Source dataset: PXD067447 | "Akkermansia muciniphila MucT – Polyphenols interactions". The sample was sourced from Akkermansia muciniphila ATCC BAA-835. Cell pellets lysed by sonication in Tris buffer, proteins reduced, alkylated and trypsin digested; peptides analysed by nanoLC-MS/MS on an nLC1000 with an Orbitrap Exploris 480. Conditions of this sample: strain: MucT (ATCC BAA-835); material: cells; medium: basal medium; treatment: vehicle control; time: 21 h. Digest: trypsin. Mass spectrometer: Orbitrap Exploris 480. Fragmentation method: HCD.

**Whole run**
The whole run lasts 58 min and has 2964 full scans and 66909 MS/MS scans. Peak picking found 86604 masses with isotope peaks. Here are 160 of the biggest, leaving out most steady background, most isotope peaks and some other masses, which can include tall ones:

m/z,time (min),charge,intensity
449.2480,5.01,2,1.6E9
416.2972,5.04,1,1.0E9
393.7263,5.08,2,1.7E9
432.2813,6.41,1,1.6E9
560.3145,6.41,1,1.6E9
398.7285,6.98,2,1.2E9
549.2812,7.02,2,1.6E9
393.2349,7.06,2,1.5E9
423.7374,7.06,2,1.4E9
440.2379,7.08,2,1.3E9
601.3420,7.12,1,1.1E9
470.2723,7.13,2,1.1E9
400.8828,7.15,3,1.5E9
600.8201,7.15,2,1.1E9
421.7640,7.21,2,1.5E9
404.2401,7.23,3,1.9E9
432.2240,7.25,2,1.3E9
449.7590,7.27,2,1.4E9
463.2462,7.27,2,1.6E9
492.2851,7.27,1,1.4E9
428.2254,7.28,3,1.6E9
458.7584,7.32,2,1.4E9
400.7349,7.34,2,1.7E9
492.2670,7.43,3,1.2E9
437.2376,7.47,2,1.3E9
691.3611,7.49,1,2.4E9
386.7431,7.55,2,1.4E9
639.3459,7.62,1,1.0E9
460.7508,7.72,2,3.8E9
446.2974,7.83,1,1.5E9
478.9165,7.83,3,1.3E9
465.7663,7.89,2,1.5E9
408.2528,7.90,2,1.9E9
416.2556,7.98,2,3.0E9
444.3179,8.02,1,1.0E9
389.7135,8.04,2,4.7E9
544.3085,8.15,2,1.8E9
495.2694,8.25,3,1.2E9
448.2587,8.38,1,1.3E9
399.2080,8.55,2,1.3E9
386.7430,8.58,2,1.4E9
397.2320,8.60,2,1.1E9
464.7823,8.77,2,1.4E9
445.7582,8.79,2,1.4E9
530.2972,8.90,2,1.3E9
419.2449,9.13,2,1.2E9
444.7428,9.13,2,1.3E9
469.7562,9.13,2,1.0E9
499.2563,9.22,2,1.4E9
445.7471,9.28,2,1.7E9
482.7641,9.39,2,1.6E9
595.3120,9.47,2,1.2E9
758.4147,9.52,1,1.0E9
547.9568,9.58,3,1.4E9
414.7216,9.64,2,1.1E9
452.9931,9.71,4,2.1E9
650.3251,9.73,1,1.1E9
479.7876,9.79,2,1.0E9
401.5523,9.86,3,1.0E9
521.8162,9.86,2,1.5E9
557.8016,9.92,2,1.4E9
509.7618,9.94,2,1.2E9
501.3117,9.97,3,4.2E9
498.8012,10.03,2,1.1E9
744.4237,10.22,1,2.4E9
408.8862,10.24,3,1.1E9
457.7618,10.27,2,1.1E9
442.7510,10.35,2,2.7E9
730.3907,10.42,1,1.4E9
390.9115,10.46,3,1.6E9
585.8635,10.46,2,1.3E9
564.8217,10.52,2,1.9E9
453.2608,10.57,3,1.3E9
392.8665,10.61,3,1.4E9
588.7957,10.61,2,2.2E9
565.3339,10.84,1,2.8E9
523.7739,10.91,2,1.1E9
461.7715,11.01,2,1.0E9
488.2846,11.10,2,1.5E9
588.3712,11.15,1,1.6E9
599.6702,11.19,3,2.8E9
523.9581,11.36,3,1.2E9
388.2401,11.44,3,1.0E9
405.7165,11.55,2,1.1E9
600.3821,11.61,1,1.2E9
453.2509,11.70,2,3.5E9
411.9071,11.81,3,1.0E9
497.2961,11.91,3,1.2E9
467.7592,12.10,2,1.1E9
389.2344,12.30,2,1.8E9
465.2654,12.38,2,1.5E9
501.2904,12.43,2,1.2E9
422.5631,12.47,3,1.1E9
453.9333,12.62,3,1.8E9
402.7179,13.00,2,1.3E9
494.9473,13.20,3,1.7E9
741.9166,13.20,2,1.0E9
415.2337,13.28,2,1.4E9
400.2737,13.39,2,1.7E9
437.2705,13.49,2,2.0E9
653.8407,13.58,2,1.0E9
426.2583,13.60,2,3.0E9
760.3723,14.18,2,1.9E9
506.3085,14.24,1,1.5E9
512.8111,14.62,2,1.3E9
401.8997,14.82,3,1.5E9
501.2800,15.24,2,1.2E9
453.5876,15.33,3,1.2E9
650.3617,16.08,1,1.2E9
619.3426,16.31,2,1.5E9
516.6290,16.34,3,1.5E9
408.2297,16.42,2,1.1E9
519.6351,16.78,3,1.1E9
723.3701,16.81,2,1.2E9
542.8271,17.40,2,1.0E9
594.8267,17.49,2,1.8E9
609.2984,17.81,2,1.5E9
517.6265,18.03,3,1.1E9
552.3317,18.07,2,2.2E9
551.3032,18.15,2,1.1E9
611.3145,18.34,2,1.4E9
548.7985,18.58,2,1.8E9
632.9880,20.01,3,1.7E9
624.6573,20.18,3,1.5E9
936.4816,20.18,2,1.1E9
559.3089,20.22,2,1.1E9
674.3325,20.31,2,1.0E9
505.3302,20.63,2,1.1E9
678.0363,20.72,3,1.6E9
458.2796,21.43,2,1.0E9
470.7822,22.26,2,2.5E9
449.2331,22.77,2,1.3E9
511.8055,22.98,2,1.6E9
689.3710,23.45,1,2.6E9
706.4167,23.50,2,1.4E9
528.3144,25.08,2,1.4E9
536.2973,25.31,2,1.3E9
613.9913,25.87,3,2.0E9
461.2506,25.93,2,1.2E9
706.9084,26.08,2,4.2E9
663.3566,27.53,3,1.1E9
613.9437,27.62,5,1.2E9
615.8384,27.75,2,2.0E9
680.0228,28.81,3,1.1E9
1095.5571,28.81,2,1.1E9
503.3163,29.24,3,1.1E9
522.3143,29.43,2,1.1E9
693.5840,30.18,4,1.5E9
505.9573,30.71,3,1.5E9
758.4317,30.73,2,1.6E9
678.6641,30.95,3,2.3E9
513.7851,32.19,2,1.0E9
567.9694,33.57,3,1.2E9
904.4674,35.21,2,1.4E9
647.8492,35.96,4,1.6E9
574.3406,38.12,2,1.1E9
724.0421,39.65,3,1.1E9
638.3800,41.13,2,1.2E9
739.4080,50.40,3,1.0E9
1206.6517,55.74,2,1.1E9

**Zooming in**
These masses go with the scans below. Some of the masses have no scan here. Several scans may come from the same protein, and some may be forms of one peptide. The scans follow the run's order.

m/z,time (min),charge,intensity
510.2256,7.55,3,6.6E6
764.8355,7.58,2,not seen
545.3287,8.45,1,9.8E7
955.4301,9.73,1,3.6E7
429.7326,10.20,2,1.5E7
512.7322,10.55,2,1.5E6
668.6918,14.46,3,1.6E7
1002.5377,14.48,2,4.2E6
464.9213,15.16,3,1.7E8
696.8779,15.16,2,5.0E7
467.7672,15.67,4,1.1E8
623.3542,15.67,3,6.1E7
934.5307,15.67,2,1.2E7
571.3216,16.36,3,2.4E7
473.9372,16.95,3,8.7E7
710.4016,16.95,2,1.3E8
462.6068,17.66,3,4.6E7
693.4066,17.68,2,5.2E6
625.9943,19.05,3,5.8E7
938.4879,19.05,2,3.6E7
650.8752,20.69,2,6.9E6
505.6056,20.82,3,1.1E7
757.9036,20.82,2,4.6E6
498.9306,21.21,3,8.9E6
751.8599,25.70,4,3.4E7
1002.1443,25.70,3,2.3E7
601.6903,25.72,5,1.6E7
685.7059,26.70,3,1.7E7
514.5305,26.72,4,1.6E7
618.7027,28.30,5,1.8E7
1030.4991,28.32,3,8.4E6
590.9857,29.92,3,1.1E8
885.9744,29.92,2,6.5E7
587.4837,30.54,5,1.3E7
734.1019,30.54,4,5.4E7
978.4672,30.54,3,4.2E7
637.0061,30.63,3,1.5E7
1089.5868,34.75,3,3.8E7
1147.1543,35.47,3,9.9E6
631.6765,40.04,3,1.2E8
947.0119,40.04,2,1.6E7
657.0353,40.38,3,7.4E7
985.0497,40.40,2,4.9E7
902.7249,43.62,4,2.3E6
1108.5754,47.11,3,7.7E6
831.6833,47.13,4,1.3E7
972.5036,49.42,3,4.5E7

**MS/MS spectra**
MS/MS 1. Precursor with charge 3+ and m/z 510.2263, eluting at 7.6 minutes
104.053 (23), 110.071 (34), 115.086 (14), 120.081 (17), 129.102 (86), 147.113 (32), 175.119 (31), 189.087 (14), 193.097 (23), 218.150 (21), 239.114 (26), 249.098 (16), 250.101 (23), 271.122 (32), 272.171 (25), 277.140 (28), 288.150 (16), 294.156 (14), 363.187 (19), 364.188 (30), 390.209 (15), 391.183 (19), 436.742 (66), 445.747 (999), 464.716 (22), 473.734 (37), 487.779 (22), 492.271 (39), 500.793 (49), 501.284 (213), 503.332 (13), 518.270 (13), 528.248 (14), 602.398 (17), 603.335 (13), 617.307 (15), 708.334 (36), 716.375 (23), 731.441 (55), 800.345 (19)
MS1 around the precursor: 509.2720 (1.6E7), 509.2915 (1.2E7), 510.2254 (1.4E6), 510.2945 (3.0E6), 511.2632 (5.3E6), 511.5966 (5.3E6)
Leading candidate: SEEQHGSEENGGIR - 0.60
Peak identities: 110.071 = Imm-H, 175.119 = y1, 189.087 = a2, 528.248 = y10^2

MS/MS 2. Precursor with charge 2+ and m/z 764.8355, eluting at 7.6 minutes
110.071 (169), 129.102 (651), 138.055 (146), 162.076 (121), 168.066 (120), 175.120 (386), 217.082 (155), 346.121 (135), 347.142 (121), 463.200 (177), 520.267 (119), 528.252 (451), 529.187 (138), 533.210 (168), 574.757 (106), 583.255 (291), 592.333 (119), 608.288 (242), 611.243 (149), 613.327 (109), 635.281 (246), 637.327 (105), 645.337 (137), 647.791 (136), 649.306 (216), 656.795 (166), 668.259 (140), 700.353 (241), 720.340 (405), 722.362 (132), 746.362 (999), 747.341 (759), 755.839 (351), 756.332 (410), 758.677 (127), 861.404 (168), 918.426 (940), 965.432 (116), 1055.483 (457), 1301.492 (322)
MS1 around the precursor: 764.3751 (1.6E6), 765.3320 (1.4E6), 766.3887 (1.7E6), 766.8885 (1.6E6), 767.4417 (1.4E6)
Leading candidate: SEEQHGSEENGGIR - 0.99
Peak identities: 110.071 = Imm-H, 175.120 = y1, 217.082 = b2, 346.121 = b3, 528.252 = y10^2, 611.243 = b5, 645.337 = y6, 647.791 = y12-H2O^2, 656.795 = y12^2, 668.259 = b6, 755.839 = precursor-H2O^2, 756.332 = precursor-NH3^2, 861.404 = y8, 918.426 = y9, 1055.483 = y10

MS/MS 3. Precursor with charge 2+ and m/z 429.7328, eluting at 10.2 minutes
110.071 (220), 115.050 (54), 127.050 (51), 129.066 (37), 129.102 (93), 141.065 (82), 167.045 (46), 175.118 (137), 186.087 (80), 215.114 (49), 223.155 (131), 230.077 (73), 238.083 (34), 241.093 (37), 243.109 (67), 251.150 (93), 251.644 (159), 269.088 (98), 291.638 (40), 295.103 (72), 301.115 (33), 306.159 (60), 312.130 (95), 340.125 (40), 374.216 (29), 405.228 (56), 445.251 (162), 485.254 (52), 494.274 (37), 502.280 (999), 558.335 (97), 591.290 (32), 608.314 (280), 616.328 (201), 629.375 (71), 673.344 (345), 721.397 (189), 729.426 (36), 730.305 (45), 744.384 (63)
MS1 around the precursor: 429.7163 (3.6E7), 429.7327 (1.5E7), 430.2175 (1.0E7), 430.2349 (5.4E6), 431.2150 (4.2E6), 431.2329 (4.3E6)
Leading candidate: HLNYVGR - 0.99
Peak identities: 110.071 = Imm-H, 175.118 = y1, 215.114 = y2-NH3, 223.155 = a2, 251.150 = b2, 494.274 = y4, 591.290 = y5-NH3, 608.314 = y5, 721.397 = y6
Probable second peptide in the scan: GGAGNPVMR (2+), giving 115.050 = b2, 186.087 = b3, 243.109 = b4, 306.159 = y2, 405.228 = y3, 502.280 = y4, 673.344 = y6, 744.384 = y7

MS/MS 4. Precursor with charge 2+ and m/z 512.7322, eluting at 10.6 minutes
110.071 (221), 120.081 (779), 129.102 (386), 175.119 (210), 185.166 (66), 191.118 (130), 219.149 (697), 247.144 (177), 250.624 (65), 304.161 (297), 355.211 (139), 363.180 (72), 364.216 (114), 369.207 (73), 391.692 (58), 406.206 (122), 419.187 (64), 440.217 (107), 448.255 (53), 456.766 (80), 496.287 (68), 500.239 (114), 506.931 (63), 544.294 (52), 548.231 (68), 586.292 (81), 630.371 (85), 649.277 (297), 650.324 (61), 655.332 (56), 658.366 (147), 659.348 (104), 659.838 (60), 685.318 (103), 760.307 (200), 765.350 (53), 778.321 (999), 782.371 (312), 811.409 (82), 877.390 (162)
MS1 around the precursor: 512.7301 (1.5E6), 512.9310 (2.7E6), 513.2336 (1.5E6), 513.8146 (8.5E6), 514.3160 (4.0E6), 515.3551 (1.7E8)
Leading candidate: FVETEDER - 0.99
Peak identities: 120.081 = Imm-F, 175.119 = y1, 219.149 = a2, 247.144 = b2, 304.161 = y2, 419.187 = y3, 548.231 = y4, 649.277 = y5, 760.307 = y6-H2O, 778.321 = y6, 877.390 = y7

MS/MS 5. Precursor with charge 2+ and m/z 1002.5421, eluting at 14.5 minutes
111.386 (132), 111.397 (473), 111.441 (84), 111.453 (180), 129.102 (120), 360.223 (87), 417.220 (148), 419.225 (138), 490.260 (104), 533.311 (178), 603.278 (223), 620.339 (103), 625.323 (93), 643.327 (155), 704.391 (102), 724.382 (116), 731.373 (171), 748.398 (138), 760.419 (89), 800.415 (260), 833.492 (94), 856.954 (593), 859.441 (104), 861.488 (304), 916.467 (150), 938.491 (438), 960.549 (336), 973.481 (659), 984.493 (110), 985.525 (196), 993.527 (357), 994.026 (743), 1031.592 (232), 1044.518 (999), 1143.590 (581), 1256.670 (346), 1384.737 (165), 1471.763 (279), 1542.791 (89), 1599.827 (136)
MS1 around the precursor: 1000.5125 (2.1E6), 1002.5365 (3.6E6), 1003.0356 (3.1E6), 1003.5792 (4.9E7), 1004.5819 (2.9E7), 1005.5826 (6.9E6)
Leading candidate: KYLGASQLVAGGGAKGEQGGR - 0.90
Peak identities: 417.220 = y4, 533.311 = b5, 603.278 = y6, 620.339 = b6, 731.373 = y7, 748.398 = b7, 800.415 = y18^2, 833.492 = a8, 856.954 = y19^2, 859.441 = y9, 861.488 = b8, 916.467 = y10, 938.491 = y20^2, 960.549 = b9, 973.481 = y11, 993.527 = precursor-H2O^2, 994.026 = precursor-NH3^2, 1031.592 = b10, 1044.518 = y12, 1143.590 = y13, 1256.670 = y14, 1384.737 = y15, 1471.763 = y16, 1542.791 = y17, 1599.827 = y18

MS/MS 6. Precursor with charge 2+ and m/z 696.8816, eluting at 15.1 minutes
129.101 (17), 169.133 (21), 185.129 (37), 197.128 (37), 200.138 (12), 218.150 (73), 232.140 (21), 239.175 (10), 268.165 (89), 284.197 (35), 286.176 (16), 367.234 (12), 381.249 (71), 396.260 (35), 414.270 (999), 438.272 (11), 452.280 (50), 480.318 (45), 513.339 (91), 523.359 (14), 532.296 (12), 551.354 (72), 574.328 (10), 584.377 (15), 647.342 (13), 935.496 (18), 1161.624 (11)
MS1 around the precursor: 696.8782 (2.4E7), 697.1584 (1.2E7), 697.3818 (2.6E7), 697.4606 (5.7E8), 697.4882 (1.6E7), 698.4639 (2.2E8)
Leading candidate: VTEKDFVKVDGR - 0.90
Peak identities: 232.140 = y2, 532.296 = y9^2, 574.328 = y5, 647.342 = y11^2, 935.496 = y8, 1161.624 = b10

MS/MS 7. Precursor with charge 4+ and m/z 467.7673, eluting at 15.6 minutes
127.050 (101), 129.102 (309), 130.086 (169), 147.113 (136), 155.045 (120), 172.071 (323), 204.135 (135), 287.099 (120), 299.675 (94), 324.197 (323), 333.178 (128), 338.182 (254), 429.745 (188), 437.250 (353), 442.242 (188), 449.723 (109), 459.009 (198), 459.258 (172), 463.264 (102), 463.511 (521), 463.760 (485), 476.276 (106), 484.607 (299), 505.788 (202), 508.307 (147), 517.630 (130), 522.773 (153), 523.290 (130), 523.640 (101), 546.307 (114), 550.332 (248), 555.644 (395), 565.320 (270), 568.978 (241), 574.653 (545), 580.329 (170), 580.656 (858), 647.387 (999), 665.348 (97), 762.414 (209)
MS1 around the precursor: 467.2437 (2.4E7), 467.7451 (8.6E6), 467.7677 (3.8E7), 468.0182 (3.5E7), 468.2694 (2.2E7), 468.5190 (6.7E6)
Leading candidate: RVADRLIGEGRVEVNGK - 0.99
Peak identities: 129.102 = y1-H2O, 130.086 = y1-NH3, 147.113 = y1, 204.135 = y2, 299.675 = b5^2, 429.745 = y8^2, 442.242 = b4, 463.264 = precursor-H2O^4, 463.511 = precursor-NH3^4, 463.760 = precursor-NH3^4 isotope, 476.276 = y13^3, 484.607 = b13^3, 505.788 = b9^2, 517.630 = b14^3, 522.773 = y10^2, 555.644 = b15^3, 574.653 = b16^3, 580.329 = b5-H2O, 762.414 = y14-H2O^2
Probable second peptide in the scan: GNDPIVYR (2+), giving 172.071 = b2, 287.099 = b3, 338.182 = y2, 437.250 = y3, 550.332 = y4, 647.387 = y5

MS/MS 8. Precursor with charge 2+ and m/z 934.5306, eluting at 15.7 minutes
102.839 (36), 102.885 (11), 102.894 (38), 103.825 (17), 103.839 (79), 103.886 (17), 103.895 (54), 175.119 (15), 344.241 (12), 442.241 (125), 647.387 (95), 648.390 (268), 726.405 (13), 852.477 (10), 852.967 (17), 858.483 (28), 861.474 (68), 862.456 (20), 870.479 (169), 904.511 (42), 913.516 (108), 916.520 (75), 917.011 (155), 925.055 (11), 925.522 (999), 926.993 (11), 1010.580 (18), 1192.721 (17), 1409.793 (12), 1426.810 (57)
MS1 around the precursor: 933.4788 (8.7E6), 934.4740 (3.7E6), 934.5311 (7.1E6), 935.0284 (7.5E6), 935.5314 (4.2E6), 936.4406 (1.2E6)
Leading candidate: RVADRLIGEGRVEVNGK - 0.90
Peak identities: 442.241 = b4, 726.405 = b13^2, 852.477 = b16-H2O^2, 852.967 = b16-NH3^2, 858.483 = y8, 861.474 = b16^2, 925.522 = precursor-H2O^2, 1010.580 = b9, 1409.793 = y13-NH3, 1426.810 = y13

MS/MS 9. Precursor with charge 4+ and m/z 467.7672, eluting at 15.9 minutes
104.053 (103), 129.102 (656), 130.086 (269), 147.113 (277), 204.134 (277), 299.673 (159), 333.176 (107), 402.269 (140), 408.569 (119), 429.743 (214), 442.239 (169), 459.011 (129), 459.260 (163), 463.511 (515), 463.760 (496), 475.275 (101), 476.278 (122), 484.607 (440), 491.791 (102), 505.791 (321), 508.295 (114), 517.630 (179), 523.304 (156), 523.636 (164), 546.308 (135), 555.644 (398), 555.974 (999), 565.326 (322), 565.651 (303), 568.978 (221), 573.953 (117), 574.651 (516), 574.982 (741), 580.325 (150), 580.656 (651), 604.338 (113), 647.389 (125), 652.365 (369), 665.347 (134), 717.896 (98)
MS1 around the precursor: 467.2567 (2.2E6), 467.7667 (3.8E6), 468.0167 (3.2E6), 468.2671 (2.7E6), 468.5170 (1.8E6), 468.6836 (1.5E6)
The same precursor as scan 7 and at about the same time. Recurring here: that scan's b13^3, b14^3, b15^3, b16^3, y1, y2, y8^2 and y13^3.
Leading candidate: RVADRLIGEGRVEVNGK - 0.99
Peak identities: 129.102 = y1-H2O, 130.086 = y1-NH3, 147.113 = y1, 204.134 = y2, 299.673 = b5^2, 408.569 = b11^3, 429.743 = y8^2, 442.239 = b4, 463.511 = precursor-NH3^4, 463.760 = precursor-NH3^4 isotope, 476.278 = y13^3, 484.607 = b13^3, 505.791 = b9^2, 517.630 = b14^3, 555.644 = b15^3, 574.651 = b16^3, 574.982 = b16^3 isotope, 580.325 = b5-H2O, 717.896 = b13-NH3^2

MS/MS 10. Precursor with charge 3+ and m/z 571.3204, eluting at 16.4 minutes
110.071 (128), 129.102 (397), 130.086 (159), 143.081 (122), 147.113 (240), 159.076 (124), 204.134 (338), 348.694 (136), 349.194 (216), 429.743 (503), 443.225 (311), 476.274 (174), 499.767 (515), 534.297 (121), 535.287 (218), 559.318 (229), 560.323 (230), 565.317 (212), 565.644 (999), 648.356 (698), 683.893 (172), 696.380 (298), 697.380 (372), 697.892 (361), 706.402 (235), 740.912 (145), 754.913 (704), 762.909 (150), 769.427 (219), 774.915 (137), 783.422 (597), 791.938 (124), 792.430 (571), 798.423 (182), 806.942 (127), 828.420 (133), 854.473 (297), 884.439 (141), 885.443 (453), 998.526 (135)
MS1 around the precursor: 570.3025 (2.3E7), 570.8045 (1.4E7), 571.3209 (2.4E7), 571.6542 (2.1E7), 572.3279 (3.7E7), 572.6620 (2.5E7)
Compared with scan 9, this peptide measures about 156.10 Da lighter. Recurring here: scan 9's y1, y2, y8^2 and y13^3.
Leading candidate: VADRLIGEGRVEVNGK - 0.90
Peak identities: 129.102 = y1-H2O, 130.086 = y1-NH3, 147.113 = y1, 204.134 = y2, 429.743 = y8^2, 476.274 = y13^3, 534.297 = b10^2, 565.317 = precursor-H2O^3, 565.644 = precursor-NH3^3, 648.356 = b12^2, 697.892 = b13^2, 754.913 = b14^2, 762.909 = y14-NH3^2, 774.915 = b15-NH3^2, 783.422 = b15^2, 798.423 = y15-NH3^2, 806.942 = y15^2, 854.473 = b8

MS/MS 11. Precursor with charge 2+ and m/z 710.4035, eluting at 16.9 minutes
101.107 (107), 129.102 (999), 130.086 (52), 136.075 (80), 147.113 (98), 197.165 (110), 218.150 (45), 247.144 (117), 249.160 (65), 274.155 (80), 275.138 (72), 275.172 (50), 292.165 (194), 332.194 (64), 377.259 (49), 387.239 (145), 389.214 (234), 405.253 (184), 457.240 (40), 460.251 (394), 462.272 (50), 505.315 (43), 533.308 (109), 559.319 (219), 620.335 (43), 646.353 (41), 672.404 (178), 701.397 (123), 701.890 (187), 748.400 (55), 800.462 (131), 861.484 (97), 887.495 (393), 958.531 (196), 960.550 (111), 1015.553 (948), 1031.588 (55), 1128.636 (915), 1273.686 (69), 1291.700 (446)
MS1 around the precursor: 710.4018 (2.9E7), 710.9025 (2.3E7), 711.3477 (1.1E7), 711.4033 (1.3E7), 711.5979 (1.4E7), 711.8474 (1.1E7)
Compared with scan 5, the neutral mass is about 584.28 Da lighter. The peaks in common include scan 5's b5, b6, b7, b8, b9 and b10. Shifted by that mass: scan 5's y9 to 275.172 (y3 here), y10 to 332.194 (y4 here), y12 to 460.251 (y6 here), y13 to 559.319 (y7 here), y14 to 672.404 (y8 here).
Leading candidate: KYLGASQLVAGGGAK - 0.99
Peak identities: 101.107 = a1, 129.102 = y1-H2O, 130.086 = y1-NH3, 136.075 = Imm-Y, 147.113 = y1, 218.150 = y2, 274.155 = b2-H2O, 275.138 = b2-NH3, 275.172 = y3, 292.165 = b2, 332.194 = y4, 387.239 = b3-H2O, 389.214 = y5, 405.253 = b3, 460.251 = y6, 462.272 = b4, 505.315 = a5, 533.308 = b5, 559.319 = y7, 620.335 = b6, 646.353 = y14^2, 672.404 = y8, 701.397 = precursor-H2O^2, 701.890 = precursor-NH3^2, 748.400 = b7, 800.462 = y9, 861.484 = b8, 887.495 = y10, 958.531 = y11, 960.550 = b9, 1015.553 = y12, 1031.588 = b10, 1128.636 = y13, 1273.686 = b14, 1291.700 = y14

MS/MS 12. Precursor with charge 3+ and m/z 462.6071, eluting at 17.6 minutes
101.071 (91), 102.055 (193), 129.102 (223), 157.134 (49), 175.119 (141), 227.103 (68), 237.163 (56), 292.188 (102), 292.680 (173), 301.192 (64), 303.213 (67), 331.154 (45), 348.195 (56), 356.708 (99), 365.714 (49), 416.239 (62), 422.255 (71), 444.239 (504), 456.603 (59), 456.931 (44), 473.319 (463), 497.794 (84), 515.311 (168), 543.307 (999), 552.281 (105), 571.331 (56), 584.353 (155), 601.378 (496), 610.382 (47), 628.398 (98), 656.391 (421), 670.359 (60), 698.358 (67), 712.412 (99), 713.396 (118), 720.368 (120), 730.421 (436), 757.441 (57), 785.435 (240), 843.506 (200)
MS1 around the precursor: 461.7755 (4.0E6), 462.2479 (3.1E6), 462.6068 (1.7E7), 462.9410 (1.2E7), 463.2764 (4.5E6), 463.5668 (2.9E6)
Leading candidate: RACIVLEQGLKR - 0.99
Peak identities: 101.071 = Imm-Q, 102.055 = Imm-E, 175.119 = y1, 237.163 = y4^2, 292.680 = y5-NH3^2, 301.192 = y5^2, 303.213 = y2, 331.154 = b3, 356.708 = y6-H2O^2, 365.714 = y6^2, 422.255 = y7^2, 444.239 = b4, 456.603 = precursor-H2O^3, 456.931 = precursor-NH3^3, 473.319 = y4, 515.311 = a5, 543.307 = b5, 584.353 = y5-NH3, 601.378 = y5, 628.398 = a6, 656.391 = b6, 712.412 = y6-H2O, 713.396 = y6-NH3, 730.421 = y6, 757.441 = a7, 785.435 = b7, 843.506 = y7

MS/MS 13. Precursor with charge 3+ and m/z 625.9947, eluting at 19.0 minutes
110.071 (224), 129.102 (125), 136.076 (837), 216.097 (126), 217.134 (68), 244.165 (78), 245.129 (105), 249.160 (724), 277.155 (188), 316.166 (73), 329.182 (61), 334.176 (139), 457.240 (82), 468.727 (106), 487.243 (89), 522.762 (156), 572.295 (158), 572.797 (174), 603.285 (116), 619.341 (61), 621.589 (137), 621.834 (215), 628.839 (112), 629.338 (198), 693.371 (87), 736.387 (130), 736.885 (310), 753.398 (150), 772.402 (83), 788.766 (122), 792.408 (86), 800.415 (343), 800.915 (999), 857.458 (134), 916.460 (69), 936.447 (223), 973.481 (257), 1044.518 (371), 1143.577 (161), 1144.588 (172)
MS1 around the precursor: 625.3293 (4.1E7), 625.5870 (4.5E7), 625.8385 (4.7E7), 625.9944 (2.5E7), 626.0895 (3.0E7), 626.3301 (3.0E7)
Compared with scan 5, the neutral mass is about 128.11 Da lighter. Shared peaks include scan 5's y6, y10, y11, y12, y13 and y18^2.
Leading candidate: YLGASQLVAGGGAKGEQGGR - 0.90
Peak identities: 136.076 = Imm-Y, 216.097 = int SQ, 249.160 = a2, 277.155 = b2, 316.166 = b3-H2O, 329.182 = int SQL, 334.176 = b3, 487.243 = y11^2, 522.762 = y12^2, 572.295 = y13^2, 572.797 = y13^2 isotope, 603.285 = y6, 628.839 = y14^2, 736.387 = y16^2, 800.415 = y18^2, 916.460 = y10, 973.481 = y11, 1044.518 = y12, 1143.577 = y13, 1144.588 = y13 isotope

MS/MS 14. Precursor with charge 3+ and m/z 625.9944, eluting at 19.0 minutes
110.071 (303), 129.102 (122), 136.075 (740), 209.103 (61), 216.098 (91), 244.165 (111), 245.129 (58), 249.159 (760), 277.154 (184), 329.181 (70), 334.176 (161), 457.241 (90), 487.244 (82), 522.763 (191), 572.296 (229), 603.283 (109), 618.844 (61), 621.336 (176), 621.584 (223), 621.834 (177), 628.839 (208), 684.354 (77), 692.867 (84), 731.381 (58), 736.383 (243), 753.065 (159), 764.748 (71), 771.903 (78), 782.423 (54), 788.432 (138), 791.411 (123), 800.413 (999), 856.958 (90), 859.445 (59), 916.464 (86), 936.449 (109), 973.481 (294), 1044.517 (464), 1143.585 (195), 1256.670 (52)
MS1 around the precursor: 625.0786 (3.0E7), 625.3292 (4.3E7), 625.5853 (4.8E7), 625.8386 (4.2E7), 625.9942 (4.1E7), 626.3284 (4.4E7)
Same precursor as scan 13 and at about the same time. Recurring here: that scan's y11^2, y12, y12^2, y13, y13^2, y14^2, y16^2 and y18^2.
Leading candidate: YLGASQLVAGGGAKGEQGGR - 0.99
Peak identities: 136.075 = Imm-Y, 216.098 = int SQ, 249.159 = a2, 277.154 = b2, 329.181 = int SQL, 334.176 = b3, 487.244 = y11^2, 522.763 = y12^2, 572.296 = y13^2, 603.283 = y6, 628.839 = y14^2, 684.354 = y15-NH3^2, 692.867 = y15^2, 731.381 = y7, 736.383 = y16^2, 771.903 = y17^2, 791.411 = y18-H2O^2, 800.413 = y18^2, 856.958 = y19^2, 859.445 = y9, 916.464 = y10, 973.481 = y11, 1044.517 = y12, 1143.585 = y13, 1256.670 = y14

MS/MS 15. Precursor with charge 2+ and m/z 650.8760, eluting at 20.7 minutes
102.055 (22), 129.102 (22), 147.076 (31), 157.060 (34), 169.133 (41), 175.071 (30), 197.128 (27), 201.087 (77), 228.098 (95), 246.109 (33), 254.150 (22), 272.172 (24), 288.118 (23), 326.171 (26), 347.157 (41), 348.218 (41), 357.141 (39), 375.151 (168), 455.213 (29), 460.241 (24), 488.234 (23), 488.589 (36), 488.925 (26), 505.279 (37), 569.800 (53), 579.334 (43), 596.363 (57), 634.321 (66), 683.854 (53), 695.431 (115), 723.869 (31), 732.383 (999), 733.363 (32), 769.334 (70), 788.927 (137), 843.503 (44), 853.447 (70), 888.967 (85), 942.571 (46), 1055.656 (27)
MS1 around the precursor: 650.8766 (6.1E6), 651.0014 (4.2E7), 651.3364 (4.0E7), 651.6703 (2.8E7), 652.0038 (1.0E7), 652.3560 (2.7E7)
Leading candidate: AC[Propionamide]IVLEQGLKR - 0.40
Peak identities: 102.055 = Imm-E, 843.503 = y7, 942.571 = y8, 1055.656 = y9

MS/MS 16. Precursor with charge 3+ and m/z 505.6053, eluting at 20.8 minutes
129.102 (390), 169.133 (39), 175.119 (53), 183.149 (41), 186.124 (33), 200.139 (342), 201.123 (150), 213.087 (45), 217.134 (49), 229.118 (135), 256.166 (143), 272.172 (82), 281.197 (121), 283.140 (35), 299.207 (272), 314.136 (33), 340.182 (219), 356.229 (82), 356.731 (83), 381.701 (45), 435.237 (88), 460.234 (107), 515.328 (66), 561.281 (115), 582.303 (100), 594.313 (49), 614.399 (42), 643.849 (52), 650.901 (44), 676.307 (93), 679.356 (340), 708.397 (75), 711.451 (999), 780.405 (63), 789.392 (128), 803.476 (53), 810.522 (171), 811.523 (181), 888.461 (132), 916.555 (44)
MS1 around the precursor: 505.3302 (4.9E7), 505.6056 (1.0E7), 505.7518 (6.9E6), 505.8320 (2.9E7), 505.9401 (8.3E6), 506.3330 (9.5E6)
Leading candidate: VEVNGKVIDTPGMR - 0.99
Peak identities: 175.119 = y1, 201.123 = a2, 229.118 = b2, 314.136 = int DTP, 460.234 = y4, 561.281 = y5, 594.313 = y11^2, 643.849 = y12^2, 676.307 = y6, 708.397 = b7-H2O, 789.392 = y7, 888.461 = y8
Probable second peptide in the scan: AKVPVINLR (2+), giving 200.139 = b2, 299.207 = b3, 515.328 = y4, 614.399 = y5, 711.451 = y6, 810.522 = y7

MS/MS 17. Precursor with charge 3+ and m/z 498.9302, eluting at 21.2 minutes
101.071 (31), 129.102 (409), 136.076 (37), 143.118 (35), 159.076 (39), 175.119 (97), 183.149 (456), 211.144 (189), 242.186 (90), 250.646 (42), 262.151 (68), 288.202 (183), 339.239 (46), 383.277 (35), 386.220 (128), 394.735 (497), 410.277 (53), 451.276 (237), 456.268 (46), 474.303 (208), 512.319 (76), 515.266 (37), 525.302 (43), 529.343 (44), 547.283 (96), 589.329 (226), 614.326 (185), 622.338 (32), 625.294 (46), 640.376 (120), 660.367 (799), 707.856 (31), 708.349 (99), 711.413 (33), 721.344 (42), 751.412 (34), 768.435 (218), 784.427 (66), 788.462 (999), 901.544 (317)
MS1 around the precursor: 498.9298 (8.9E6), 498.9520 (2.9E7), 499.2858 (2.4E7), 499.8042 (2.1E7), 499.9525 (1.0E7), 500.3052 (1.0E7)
Leading candidate: INKFLASC[Propionamide]GIDSR - 0.25
Peak identities: 175.119 = y1, 262.151 = y2, 547.283 = y5

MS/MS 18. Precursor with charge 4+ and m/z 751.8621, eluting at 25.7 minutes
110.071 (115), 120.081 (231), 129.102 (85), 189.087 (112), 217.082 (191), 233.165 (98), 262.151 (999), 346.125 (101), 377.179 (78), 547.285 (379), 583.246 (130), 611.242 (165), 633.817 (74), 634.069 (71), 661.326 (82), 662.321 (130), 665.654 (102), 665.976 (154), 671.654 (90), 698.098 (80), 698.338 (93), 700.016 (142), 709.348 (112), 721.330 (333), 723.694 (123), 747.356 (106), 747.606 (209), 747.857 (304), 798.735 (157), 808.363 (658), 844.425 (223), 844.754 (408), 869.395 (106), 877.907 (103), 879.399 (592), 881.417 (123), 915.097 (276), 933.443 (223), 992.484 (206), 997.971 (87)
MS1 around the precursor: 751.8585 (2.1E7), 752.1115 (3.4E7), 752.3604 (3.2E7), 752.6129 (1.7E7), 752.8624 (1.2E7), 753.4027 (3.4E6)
Against scan 2, this peptide measures about 1475.76 Da heavier. Recurring here: that scan's b2, b3 and b5.
Leading candidate: SEEQHGSEENGGIRINKFLASC[Propionamide]GIDSR - 0.90
Peak identities: 110.071 = Imm-H, 120.081 = Imm-F, 189.087 = a2, 217.082 = b2, 262.151 = y2, 346.125 = b3, 377.179 = y3, 547.285 = y5, 583.246 = a5, 611.242 = b5, 671.654 = b18^3, 709.348 = b19^3, 721.330 = y6, 747.356 = precursor-H2O^4, 747.606 = precursor-NH3^4, 747.857 = precursor-NH3^4 isotope, 798.735 = y22^3, 808.363 = y7, 844.425 = y23^3, 844.754 = y23^3 isotope, 869.395 = b16^2, 879.399 = y8, 915.097 = b25^3, 933.443 = b17^2, 992.484 = y9, 997.971 = b18-H2O^2

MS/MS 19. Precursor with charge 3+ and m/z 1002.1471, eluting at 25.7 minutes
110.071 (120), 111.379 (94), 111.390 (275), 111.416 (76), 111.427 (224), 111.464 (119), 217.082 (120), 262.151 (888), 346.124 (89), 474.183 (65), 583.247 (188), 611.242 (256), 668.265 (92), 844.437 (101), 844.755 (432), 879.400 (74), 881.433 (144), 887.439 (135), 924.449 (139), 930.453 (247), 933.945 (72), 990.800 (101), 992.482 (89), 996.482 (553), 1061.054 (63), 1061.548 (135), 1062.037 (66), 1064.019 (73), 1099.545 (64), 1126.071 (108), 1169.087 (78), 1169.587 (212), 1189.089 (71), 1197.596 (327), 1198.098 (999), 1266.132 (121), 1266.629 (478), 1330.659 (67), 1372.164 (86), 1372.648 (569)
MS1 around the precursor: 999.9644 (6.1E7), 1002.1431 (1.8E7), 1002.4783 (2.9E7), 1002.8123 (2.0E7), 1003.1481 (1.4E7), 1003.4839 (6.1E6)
Leading candidate: SEEQHGSEENGGIRINKFLASC[Propionamide]GIDSR - 0.35
Peak identities: 110.071 = Imm-H, 217.082 = b2, 262.151 = y2, 346.124 = b3, 474.183 = b4, 583.247 = a5, 611.242 = b5, 668.265 = b6, 879.400 = y8, 992.482 = y9, 1061.054 = y19^2, 1061.548 = y19^2 isotope, 1169.087 = y21^2, 1169.587 = y21^2 isotope, 1189.089 = y22-NH3^2, 1197.596 = y22^2, 1266.132 = y23^2

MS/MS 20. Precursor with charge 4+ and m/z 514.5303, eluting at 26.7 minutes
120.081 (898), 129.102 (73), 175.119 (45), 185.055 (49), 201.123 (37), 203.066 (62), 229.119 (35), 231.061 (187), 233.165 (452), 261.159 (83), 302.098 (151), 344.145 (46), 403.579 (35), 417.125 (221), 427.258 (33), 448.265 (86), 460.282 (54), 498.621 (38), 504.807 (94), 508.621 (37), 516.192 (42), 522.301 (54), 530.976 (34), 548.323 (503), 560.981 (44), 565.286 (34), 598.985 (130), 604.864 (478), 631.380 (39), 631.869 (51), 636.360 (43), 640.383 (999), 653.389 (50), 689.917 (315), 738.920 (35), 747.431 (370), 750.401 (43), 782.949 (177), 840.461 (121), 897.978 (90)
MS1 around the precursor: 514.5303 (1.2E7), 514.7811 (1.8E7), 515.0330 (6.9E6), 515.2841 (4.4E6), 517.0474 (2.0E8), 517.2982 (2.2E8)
Leading candidate: FLDDADVALSLKNPPRQR - 0.99
Peak identities: 120.081 = Imm-F, 175.119 = y1, 201.123 = int LS, 203.066 = int DD-CO, 229.119 = int LD, 231.061 = int DD, 233.165 = a2, 261.159 = b2, 302.098 = int DDA, 344.145 = int LDD, 403.579 = y10^3, 417.125 = int DDAD, 427.258 = y11^3, 448.265 = y7^2, 460.282 = y12^3, 498.621 = y13^3, 504.807 = y8^2, 522.301 = y14^3, 548.323 = y9^2, 598.985 = y16^3, 604.864 = y10^2, 631.380 = y11-H2O^2, 631.869 = y11-NH3^2, 636.360 = y5-NH3, 640.383 = y11^2, 653.389 = y5, 689.917 = y12^2, 738.920 = y13-NH3^2, 747.431 = y13^2, 782.949 = y14^2, 840.461 = y15^2, 897.978 = y16^2

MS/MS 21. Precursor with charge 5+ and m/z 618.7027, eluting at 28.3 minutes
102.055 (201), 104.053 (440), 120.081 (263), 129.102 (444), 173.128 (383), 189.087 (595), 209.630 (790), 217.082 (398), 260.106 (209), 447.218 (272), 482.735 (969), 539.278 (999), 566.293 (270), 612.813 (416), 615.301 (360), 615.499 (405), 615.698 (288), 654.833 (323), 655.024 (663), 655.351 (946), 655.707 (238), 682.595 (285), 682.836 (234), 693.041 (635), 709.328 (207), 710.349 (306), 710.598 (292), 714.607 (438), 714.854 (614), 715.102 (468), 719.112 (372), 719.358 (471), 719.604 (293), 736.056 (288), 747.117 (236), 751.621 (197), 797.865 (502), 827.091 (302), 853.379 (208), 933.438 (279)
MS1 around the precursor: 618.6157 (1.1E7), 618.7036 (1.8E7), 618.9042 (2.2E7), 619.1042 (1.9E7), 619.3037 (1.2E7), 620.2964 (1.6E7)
Against scan 18, this peptide measures about 85.06 Da heavier. Recurring here: scan 18's b2 and b17^2. Shifted by that mass, divided by the ion's charge: scan 18's y22^3 to 827.091 (y23^3 here).
Leading candidate: SEEQHGSEENGGIRINKFLASCGIDSRR - 0.90
Peak identities: 102.055 = Imm-E, 120.081 = Imm-F, 189.087 = a2, 209.630 = y3^2, 217.082 = b2, 447.218 = y8^2, 482.735 = y9^2, 539.278 = y10^2, 612.813 = y11^2, 615.301 = precursor-NH3^5, 615.499 = precursor-NH3^5 isotope, 615.698 = precursor-NH3^5 2nd isotope, 655.024 = y18^3, 693.041 = y19^3, 736.056 = y20^3, 827.091 = y23^3, 933.438 = b17^2

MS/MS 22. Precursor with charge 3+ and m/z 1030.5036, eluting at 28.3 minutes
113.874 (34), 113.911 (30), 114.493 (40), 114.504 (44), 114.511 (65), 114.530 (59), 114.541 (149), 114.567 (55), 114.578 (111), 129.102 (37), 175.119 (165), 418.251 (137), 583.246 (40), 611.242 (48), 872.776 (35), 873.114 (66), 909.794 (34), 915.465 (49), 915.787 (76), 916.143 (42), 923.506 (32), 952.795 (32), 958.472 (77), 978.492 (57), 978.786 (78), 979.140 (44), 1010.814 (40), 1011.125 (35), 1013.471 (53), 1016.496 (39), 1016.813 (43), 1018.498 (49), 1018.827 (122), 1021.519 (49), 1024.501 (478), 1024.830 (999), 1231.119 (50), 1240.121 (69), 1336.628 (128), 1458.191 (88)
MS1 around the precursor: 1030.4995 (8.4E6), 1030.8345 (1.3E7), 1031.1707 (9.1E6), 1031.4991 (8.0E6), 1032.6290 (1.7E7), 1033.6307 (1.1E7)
Leading candidate: SEEQHGSEENGGIRINKFLASCGIDSRR - 0.60
Peak identities: 175.119 = y1, 418.251 = y3, 583.246 = a5, 611.242 = b5, 915.465 = y25^3, 958.472 = y26^3, 1024.501 = precursor-H2O^3, 1024.830 = precursor-NH3^3, 1231.119 = y23-H2O^2, 1240.121 = y23^2, 1336.628 = b25^2, 1458.191 = b27^2

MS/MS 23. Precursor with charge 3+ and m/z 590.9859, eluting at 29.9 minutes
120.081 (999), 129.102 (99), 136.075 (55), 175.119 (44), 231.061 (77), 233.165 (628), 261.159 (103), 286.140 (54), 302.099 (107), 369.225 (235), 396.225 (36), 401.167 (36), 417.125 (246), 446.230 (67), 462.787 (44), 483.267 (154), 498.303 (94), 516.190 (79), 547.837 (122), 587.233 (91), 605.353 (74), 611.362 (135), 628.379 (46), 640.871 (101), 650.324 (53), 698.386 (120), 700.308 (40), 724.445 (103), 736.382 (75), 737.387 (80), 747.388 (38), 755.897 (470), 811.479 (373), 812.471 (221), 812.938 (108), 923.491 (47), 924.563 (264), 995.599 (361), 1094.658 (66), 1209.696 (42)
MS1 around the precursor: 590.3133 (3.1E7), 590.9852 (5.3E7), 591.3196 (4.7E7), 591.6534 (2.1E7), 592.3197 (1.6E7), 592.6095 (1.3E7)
Relative to scan 20, this peptide measures about 284.16 Da lighter. Recurring here: scan 20's b2 and y1. Shifted by that mass, divided by the ion's charge: that scan's y5 to 369.225 (y3 here), y10^2 to 462.787 (y8^2 here), y11^2 to 498.303 (y9^2 here), y12^2 to 547.837 (y10^2 here), y13^2 to 605.353 (y11^2 here).
Leading candidate: FLDDADVALSLKNPPR - 0.99
Peak identities: 120.081 = Imm-F, 175.119 = y1, 231.061 = int DD, 233.165 = a2, 261.159 = b2, 286.140 = int ADV, 302.099 = int DDA, 369.225 = y3, 401.167 = int DADV, 417.125 = int DDAD, 462.787 = y8^2, 483.267 = y4, 498.303 = y9^2, 547.837 = y10^2, 605.353 = y11^2, 611.362 = y5, 640.871 = y12^2, 698.386 = y13^2, 724.445 = y6, 747.388 = y14-NH3^2, 755.897 = y14^2, 811.479 = y7, 924.563 = y8, 995.599 = y9, 1094.658 = y10, 1209.696 = y11

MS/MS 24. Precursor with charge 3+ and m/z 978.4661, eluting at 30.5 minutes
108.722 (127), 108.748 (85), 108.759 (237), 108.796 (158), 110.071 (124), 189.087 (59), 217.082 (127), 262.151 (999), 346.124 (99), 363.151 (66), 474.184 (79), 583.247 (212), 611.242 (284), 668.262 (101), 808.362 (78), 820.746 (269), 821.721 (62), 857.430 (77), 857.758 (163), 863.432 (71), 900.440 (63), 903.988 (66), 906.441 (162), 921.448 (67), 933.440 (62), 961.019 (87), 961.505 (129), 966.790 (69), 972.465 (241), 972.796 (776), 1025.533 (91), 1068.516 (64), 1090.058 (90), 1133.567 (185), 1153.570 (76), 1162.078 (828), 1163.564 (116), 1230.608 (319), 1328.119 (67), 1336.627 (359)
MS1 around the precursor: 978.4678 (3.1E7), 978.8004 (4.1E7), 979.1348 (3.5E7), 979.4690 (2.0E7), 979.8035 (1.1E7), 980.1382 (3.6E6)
Relative to scan 18, the neutral mass is about 71.04 Da lighter. Recurring here: scan 18's b2, b3, b5, b17^2 and y2. Shifted by that mass: scan 18's y8 to 808.362, y9 to 921.448.
Leading candidate: SEEQHGSEENGGIRINKFLASCGIDSR - 0.99
Peak identities: 110.071 = Imm-H, 189.087 = a2, 217.082 = b2, 262.151 = y2, 346.124 = b3, 474.184 = b4, 583.247 = a5, 611.242 = b5, 668.262 = b6, 808.362 = y8, 863.432 = y24^3, 903.988 = y17^2, 906.441 = y25^3, 921.448 = y9, 933.440 = b17^2, 972.465 = precursor-H2O^3, 972.796 = precursor-NH3^3, 1025.533 = y19^2, 1068.516 = y10, 1090.058 = y20^2, 1133.567 = y21^2, 1153.570 = y22-NH3^2, 1162.078 = y22^2, 1230.608 = y23^2, 1328.119 = b25-NH3^2, 1336.627 = b25^2

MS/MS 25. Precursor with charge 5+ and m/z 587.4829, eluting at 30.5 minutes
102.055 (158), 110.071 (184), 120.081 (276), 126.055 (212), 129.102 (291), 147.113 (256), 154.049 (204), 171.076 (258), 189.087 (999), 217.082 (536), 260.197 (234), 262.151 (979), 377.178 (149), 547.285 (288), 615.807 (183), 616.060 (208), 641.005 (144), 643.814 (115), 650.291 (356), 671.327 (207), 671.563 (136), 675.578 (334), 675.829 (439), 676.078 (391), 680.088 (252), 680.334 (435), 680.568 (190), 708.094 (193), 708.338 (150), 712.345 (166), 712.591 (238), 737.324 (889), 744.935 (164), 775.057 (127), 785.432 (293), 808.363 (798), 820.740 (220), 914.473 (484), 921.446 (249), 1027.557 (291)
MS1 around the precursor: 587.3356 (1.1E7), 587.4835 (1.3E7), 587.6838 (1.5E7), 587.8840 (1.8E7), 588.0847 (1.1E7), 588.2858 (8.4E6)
The same neutral mass as scan 24, in a different charge state and at about the same time. The peaks in common include scan 24's b2, y2, y8 and y9.
Leading candidate: SEEQHGSEENGGIRINKFLASCGIDSR - 0.90
Peak identities: 102.055 = Imm-E, 110.071 = Imm-H, 120.081 = Imm-F, 189.087 = a2, 217.082 = b2, 262.151 = y2, 377.178 = y3, 547.285 = y5, 641.005 = y18^3, 650.291 = y6, 737.324 = y7, 775.057 = y22^3, 808.363 = y8, 820.740 = y23^3, 921.446 = y9

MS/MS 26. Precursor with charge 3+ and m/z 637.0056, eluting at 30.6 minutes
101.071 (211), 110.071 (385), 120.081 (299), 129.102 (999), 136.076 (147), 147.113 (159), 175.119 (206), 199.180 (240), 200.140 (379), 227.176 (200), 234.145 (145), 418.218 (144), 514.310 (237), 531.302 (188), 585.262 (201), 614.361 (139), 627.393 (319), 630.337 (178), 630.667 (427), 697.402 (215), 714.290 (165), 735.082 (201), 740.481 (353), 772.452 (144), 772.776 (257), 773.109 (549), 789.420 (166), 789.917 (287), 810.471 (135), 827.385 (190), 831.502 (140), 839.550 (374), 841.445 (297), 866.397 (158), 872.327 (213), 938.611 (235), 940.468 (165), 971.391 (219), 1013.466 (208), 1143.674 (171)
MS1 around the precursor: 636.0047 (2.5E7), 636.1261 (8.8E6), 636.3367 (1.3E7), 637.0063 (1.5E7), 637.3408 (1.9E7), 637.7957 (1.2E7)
Leading candidate: HMTPM[Oxidation]EEVVVLLNKPR - 0.45 / HM[Oxidation]TPMEEVVVLLNKPR - 0.45
Peak identities (best match): 110.071 = Imm-H, 175.119 = y1, 514.310 = y4, 585.262 = b10^2, 627.393 = y5, 740.481 = y6, 839.550 = y7, 872.327 = b7, 938.611 = y8, 971.391 = b8

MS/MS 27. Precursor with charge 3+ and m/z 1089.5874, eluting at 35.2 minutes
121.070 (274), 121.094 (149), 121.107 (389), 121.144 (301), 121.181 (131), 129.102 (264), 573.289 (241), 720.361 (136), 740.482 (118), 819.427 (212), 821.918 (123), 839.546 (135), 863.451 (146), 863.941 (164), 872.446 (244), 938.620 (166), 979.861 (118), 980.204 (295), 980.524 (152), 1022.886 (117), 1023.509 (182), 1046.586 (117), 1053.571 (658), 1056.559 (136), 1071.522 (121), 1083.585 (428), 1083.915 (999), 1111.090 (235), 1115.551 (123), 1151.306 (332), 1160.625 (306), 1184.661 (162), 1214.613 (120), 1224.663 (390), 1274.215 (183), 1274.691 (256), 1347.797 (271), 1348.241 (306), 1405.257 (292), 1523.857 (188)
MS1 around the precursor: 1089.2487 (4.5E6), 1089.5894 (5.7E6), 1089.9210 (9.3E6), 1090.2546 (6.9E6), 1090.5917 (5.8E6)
Leading candidate: VTEKDFVKVDGRHMTPMEEVVVLLNKPR - 0.90
Peak identities: 573.289 = b5, 720.361 = b6, 740.482 = y6, 819.427 = b7, 821.918 = b14^2, 839.546 = y7, 863.451 = b15-H2O^2, 863.941 = b15-NH3^2, 872.446 = b15^2, 938.620 = y8, 1022.886 = y26^3, 1046.586 = b9, 1053.571 = y18^2, 1056.559 = y27^3, 1083.585 = precursor-H2O^3, 1083.915 = precursor-NH3^3, 1111.090 = y19^2, 1115.551 = b19^2, 1160.625 = y20^2, 1214.613 = b21^2, 1224.663 = y21^2, 1274.215 = y22^2, 1405.257 = y24^2, 1523.857 = y13

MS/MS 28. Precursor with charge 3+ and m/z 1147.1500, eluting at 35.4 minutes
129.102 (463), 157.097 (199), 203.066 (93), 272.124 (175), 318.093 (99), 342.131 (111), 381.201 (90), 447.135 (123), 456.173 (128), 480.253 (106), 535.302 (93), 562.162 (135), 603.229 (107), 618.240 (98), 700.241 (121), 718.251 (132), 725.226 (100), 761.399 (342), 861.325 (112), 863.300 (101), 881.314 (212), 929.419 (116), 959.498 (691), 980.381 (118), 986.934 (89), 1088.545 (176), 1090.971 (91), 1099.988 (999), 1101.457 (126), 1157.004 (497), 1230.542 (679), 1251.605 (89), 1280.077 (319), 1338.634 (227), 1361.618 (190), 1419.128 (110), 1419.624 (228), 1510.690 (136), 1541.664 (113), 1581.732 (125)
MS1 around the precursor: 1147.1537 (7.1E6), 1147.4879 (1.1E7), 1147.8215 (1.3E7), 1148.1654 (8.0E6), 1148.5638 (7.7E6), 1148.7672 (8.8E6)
Leading candidate: GVDSDEDYVFNPEDFEAGDSYEPTPEMKTR - 0.99
Peak identities: 129.102 = a2, 157.097 = b2, 203.066 = int DS, 272.124 = b3, 318.093 = int DSD, 342.131 = int PED, 381.201 = y6^2, 447.135 = int DSDE, 456.173 = b5-H2O, 480.253 = y8^2, 535.302 = y4, 603.229 = b6, 618.240 = int PEDFE, 700.241 = b7-H2O, 718.251 = b7, 761.399 = y6, 863.300 = b8-H2O, 881.314 = b8, 929.419 = y16^2, 959.498 = y8, 980.381 = b9, 986.934 = y17^2, 1088.545 = y9, 1090.971 = y19-H2O^2, 1099.988 = y19^2, 1157.004 = y20^2, 1230.542 = y21^2, 1251.605 = y10, 1280.077 = y22^2, 1338.634 = y11, 1361.618 = y23^2, 1419.128 = y24^2, 1419.624 = y24^2 isotope, 1510.690 = y13, 1581.732 = y14

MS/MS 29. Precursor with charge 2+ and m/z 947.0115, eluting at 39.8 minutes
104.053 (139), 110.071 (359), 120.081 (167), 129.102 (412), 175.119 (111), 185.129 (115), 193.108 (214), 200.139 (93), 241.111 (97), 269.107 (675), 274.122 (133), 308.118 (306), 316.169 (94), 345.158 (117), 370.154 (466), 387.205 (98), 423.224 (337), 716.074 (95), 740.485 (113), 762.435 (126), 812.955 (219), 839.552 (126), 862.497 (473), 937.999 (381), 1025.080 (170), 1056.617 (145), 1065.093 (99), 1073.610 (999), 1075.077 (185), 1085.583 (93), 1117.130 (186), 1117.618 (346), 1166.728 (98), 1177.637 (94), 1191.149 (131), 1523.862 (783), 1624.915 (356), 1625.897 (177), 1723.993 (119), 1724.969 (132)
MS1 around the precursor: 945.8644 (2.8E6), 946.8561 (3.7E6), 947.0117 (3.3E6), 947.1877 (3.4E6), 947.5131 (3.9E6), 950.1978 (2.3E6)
Against scan 27, the neutral mass is about 1373.73 Da lighter. The peaks in common include scan 27's y6, y7 and y13.
Leading candidate: HMTPMEEVVVLLNKPR - 0.90
Peak identities: 104.053 = Imm-M, 110.071 = Imm-H, 175.119 = y1, 241.111 = a2, 269.107 = b2, 370.154 = b3, 740.485 = y6, 762.435 = y13^2, 812.955 = y14^2, 839.552 = y7, 937.999 = precursor-H2O^2, 1166.728 = y10, 1523.862 = y13, 1624.915 = y14
Probable second peptide in the scan: LAMAAFSPPLDPAGNTVKGQAALQSIIR (3+), giving 185.129 = b2, 316.169 = b3, 387.205 = b4, 1056.617 = y10, 1723.993 = y17

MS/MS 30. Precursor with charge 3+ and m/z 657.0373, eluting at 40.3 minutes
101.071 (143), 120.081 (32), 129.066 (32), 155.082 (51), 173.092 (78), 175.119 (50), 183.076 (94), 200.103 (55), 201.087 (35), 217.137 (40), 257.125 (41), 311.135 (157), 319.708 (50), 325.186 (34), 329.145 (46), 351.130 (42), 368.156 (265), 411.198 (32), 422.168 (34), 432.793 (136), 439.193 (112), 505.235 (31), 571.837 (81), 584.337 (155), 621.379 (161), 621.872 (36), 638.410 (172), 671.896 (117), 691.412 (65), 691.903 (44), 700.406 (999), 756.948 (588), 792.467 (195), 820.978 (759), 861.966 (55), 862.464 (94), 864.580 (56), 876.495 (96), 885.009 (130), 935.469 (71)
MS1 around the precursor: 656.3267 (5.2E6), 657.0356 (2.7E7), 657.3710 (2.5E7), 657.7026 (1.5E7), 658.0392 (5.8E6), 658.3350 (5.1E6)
Leading candidate: EAQGAIGTVYDLLPPRLR - 0.99
Peak identities: 101.071 = Imm-Q, 129.066 = int GA, 173.092 = a2, 175.119 = y1, 183.076 = b2-H2O, 200.103 = int AQ, 201.087 = b2, 257.125 = int AQG, 311.135 = b3-H2O, 319.708 = y5^2, 329.145 = b3, 368.156 = b4-H2O, 432.793 = y7^2, 439.193 = b5-H2O, 571.837 = y9^2, 638.410 = y5, 671.896 = y11^2, 700.406 = y12^2, 756.948 = y13^2, 792.467 = y14^2, 820.978 = y15^2, 864.580 = y7, 876.495 = y16-NH3^2, 885.009 = y16^2

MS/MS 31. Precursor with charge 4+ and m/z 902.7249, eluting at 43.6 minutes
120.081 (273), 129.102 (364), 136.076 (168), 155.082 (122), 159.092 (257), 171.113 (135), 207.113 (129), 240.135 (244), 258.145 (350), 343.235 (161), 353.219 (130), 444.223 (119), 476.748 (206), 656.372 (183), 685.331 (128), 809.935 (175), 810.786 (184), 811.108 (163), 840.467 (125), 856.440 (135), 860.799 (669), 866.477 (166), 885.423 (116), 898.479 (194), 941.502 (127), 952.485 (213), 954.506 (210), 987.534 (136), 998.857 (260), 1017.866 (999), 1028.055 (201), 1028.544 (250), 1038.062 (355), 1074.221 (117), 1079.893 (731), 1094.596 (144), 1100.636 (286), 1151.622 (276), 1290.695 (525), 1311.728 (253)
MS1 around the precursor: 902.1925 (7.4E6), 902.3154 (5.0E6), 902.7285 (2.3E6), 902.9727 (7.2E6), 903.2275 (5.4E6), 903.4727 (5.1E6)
Leading candidate: IGSLWGGDLEPGGWKFLDDADVALSLKNPPRQR - 0.90
Peak identities: 120.081 = Imm-F, 155.082 = int PG, 159.092 = Imm-W, 171.113 = b2, 240.135 = b3-H2O, 258.145 = b3, 353.219 = b4-H2O, 444.223 = int GSLW, 840.467 = y15^2, 860.799 = y23^3, 941.502 = y25^3, 998.857 = y27^3, 1017.866 = y28^3, 1028.055 = y18^2, 1079.893 = y29^3, 1290.695 = y23^2

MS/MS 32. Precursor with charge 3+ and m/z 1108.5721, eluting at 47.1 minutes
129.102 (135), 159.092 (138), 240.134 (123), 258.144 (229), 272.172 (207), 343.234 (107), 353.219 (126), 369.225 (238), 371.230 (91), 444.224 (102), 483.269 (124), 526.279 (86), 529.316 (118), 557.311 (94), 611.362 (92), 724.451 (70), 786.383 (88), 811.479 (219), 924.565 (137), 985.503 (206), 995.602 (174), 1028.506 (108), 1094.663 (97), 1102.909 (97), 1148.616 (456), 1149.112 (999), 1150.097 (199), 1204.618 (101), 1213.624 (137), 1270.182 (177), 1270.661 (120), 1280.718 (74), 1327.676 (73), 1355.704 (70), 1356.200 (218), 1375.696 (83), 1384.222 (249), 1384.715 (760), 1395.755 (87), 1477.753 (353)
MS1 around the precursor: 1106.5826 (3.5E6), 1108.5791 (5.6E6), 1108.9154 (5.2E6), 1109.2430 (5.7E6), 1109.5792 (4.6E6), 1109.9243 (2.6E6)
Against scan 23, this peptide measures about 1552.76 Da heavier. Recurring here: that scan's y3, y4, y5, y6, y7, y8, y9 and y10.
Leading candidate: IGSLWGGDLEPGGWKFLDDADVALSLKNPPR - 0.99
Peak identities: 159.092 = Imm-W, 240.134 = b3-H2O, 258.144 = b3, 272.172 = y2, 343.234 = a4, 353.219 = b4-H2O, 369.225 = y3, 371.230 = b4, 444.224 = int GSLW, 483.269 = y4, 526.279 = int PGGWK, 529.316 = a5, 557.311 = b5, 611.362 = y5, 724.451 = y6, 786.383 = b8, 811.479 = y7, 924.565 = y8, 995.602 = y9, 1028.506 = b10, 1094.663 = y10, 1102.909 = precursor-NH3^3, 1148.616 = y21^2, 1149.112 = y21^2 isotope, 1204.618 = y22-NH3^2, 1280.718 = y12, 1355.704 = y25^2, 1356.200 = y25^2 isotope, 1375.696 = y26-NH3^2, 1384.222 = y26^2, 1384.715 = y26^2 isotope, 1395.755 = y13

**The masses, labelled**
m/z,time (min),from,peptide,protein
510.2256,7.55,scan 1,SEEQHGSEENGGIR (uncertain),"Pseudouridine synthase (B2UMD6), if the peptide is right"
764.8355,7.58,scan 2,SEEQHGSEENGGIR,Pseudouridine synthase (B2UMD6)
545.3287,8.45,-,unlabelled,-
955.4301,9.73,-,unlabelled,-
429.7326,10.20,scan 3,HLNYVGR,Pseudouridine synthase (B2UMD6)
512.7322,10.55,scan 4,FVETEDER,Pseudouridine synthase (B2UMD6)
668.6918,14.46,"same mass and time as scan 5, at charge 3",KYLGASQLVAGGGAKGEQGGR,Pseudouridine synthase (B2UMD6)
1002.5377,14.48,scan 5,KYLGASQLVAGGGAKGEQGGR,Pseudouridine synthase (B2UMD6)
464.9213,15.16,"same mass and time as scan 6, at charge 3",VTEKDFVKVDGR,Pseudouridine synthase (B2UMD6)
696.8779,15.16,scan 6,VTEKDFVKVDGR,Pseudouridine synthase (B2UMD6)
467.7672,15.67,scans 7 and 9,RVADRLIGEGRVEVNGK,Pseudouridine synthase (B2UMD6)
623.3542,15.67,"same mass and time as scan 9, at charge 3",RVADRLIGEGRVEVNGK,Pseudouridine synthase (B2UMD6)
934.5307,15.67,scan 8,RVADRLIGEGRVEVNGK,Pseudouridine synthase (B2UMD6)
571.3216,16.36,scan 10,VADRLIGEGRVEVNGK,Pseudouridine synthase (B2UMD6)
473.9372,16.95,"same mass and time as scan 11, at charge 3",KYLGASQLVAGGGAK,Pseudouridine synthase (B2UMD6)
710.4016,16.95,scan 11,KYLGASQLVAGGGAK,Pseudouridine synthase (B2UMD6)
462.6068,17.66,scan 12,RACIVLEQGLKR,Pseudouridine synthase (B2UMD6)
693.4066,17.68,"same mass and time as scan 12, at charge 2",RACIVLEQGLKR,Pseudouridine synthase (B2UMD6)
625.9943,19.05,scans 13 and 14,YLGASQLVAGGGAKGEQGGR,Pseudouridine synthase (B2UMD6)
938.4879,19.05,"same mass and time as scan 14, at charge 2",YLGASQLVAGGGAKGEQGGR,Pseudouridine synthase (B2UMD6)
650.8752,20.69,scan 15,AC[Propionamide]IVLEQGLKR (only a guess),"Pseudouridine synthase (B2UMD6), if the peptide is right"
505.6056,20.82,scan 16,VEVNGKVIDTPGMR,Pseudouridine synthase (B2UMD6)
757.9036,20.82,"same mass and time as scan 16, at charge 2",VEVNGKVIDTPGMR,Pseudouridine synthase (B2UMD6)
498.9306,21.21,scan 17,INKFLASC[Propionamide]GIDSR (only a guess),"Pseudouridine synthase (B2UMD6), if the peptide is right"
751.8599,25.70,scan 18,SEEQHGSEENGGIRINKFLASC[Propionamide]GIDSR,Pseudouridine synthase (B2UMD6)
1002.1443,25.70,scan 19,SEEQHGSEENGGIRINKFLASC[Propionamide]GIDSR (only a guess),"Pseudouridine synthase (B2UMD6), if the peptide is right"
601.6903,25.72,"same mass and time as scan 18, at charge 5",SEEQHGSEENGGIRINKFLASC[Propionamide]GIDSR,Pseudouridine synthase (B2UMD6)
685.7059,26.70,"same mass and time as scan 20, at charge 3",FLDDADVALSLKNPPRQR,Pseudouridine synthase (B2UMD6)
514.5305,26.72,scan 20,FLDDADVALSLKNPPRQR,Pseudouridine synthase (B2UMD6)
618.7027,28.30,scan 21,SEEQHGSEENGGIRINKFLASCGIDSRR,Pseudouridine synthase (B2UMD6)
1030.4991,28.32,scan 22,SEEQHGSEENGGIRINKFLASCGIDSRR (uncertain),"Pseudouridine synthase (B2UMD6), if the peptide is right"
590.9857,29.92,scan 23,FLDDADVALSLKNPPR,Pseudouridine synthase (B2UMD6)
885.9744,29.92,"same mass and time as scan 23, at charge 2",FLDDADVALSLKNPPR,Pseudouridine synthase (B2UMD6)
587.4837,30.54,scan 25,SEEQHGSEENGGIRINKFLASCGIDSR,Pseudouridine synthase (B2UMD6)
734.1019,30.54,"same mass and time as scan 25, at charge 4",SEEQHGSEENGGIRINKFLASCGIDSR,Pseudouridine synthase (B2UMD6)
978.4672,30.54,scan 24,SEEQHGSEENGGIRINKFLASCGIDSR,Pseudouridine synthase (B2UMD6)
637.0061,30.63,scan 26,HMTPM[Oxidation]EEVVVLLNKPR (site uncertain),Pseudouridine synthase (B2UMD6)
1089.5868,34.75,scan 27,VTEKDFVKVDGRHMTPMEEVVVLLNKPR,Pseudouridine synthase (B2UMD6)
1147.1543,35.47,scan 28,GVDSDEDYVFNPEDFEAGDSYEPTPEMKTR,Pseudouridine synthase (B2UMD6)
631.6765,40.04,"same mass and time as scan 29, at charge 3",HMTPMEEVVVLLNKPR,Pseudouridine synthase (B2UMD6)
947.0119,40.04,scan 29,HMTPMEEVVVLLNKPR,Pseudouridine synthase (B2UMD6)
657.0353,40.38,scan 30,EAQGAIGTVYDLLPPRLR,Pseudouridine synthase (B2UMD6)
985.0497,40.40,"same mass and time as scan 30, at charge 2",EAQGAIGTVYDLLPPRLR,Pseudouridine synthase (B2UMD6)
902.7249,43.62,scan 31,IGSLWGGDLEPGGWKFLDDADVALSLKNPPRQR,Pseudouridine synthase (B2UMD6)
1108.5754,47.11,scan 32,IGSLWGGDLEPGGWKFLDDADVALSLKNPPR,Pseudouridine synthase (B2UMD6)
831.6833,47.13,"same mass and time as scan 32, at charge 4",IGSLWGGDLEPGGWKFLDDADVALSLKNPPR,Pseudouridine synthase (B2UMD6)
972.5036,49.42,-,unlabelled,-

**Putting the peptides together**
- Scans 2, 3, 4, 5, 6, 7, 8, 9, 10, 11, 12, 13, 14, 16, 18, 20, 21, 23, 24, 25, 26, 27, 28, 29, 30, 31 and 32: 21 peptides of Pseudouridine synthase (Amuc_0242, B2UMD6). These scans cover residues 2-81, 88-112, 183-194 and 215-306 of its 467 residues. Scans 1, 15, 17, 19 and 22 may belong here too.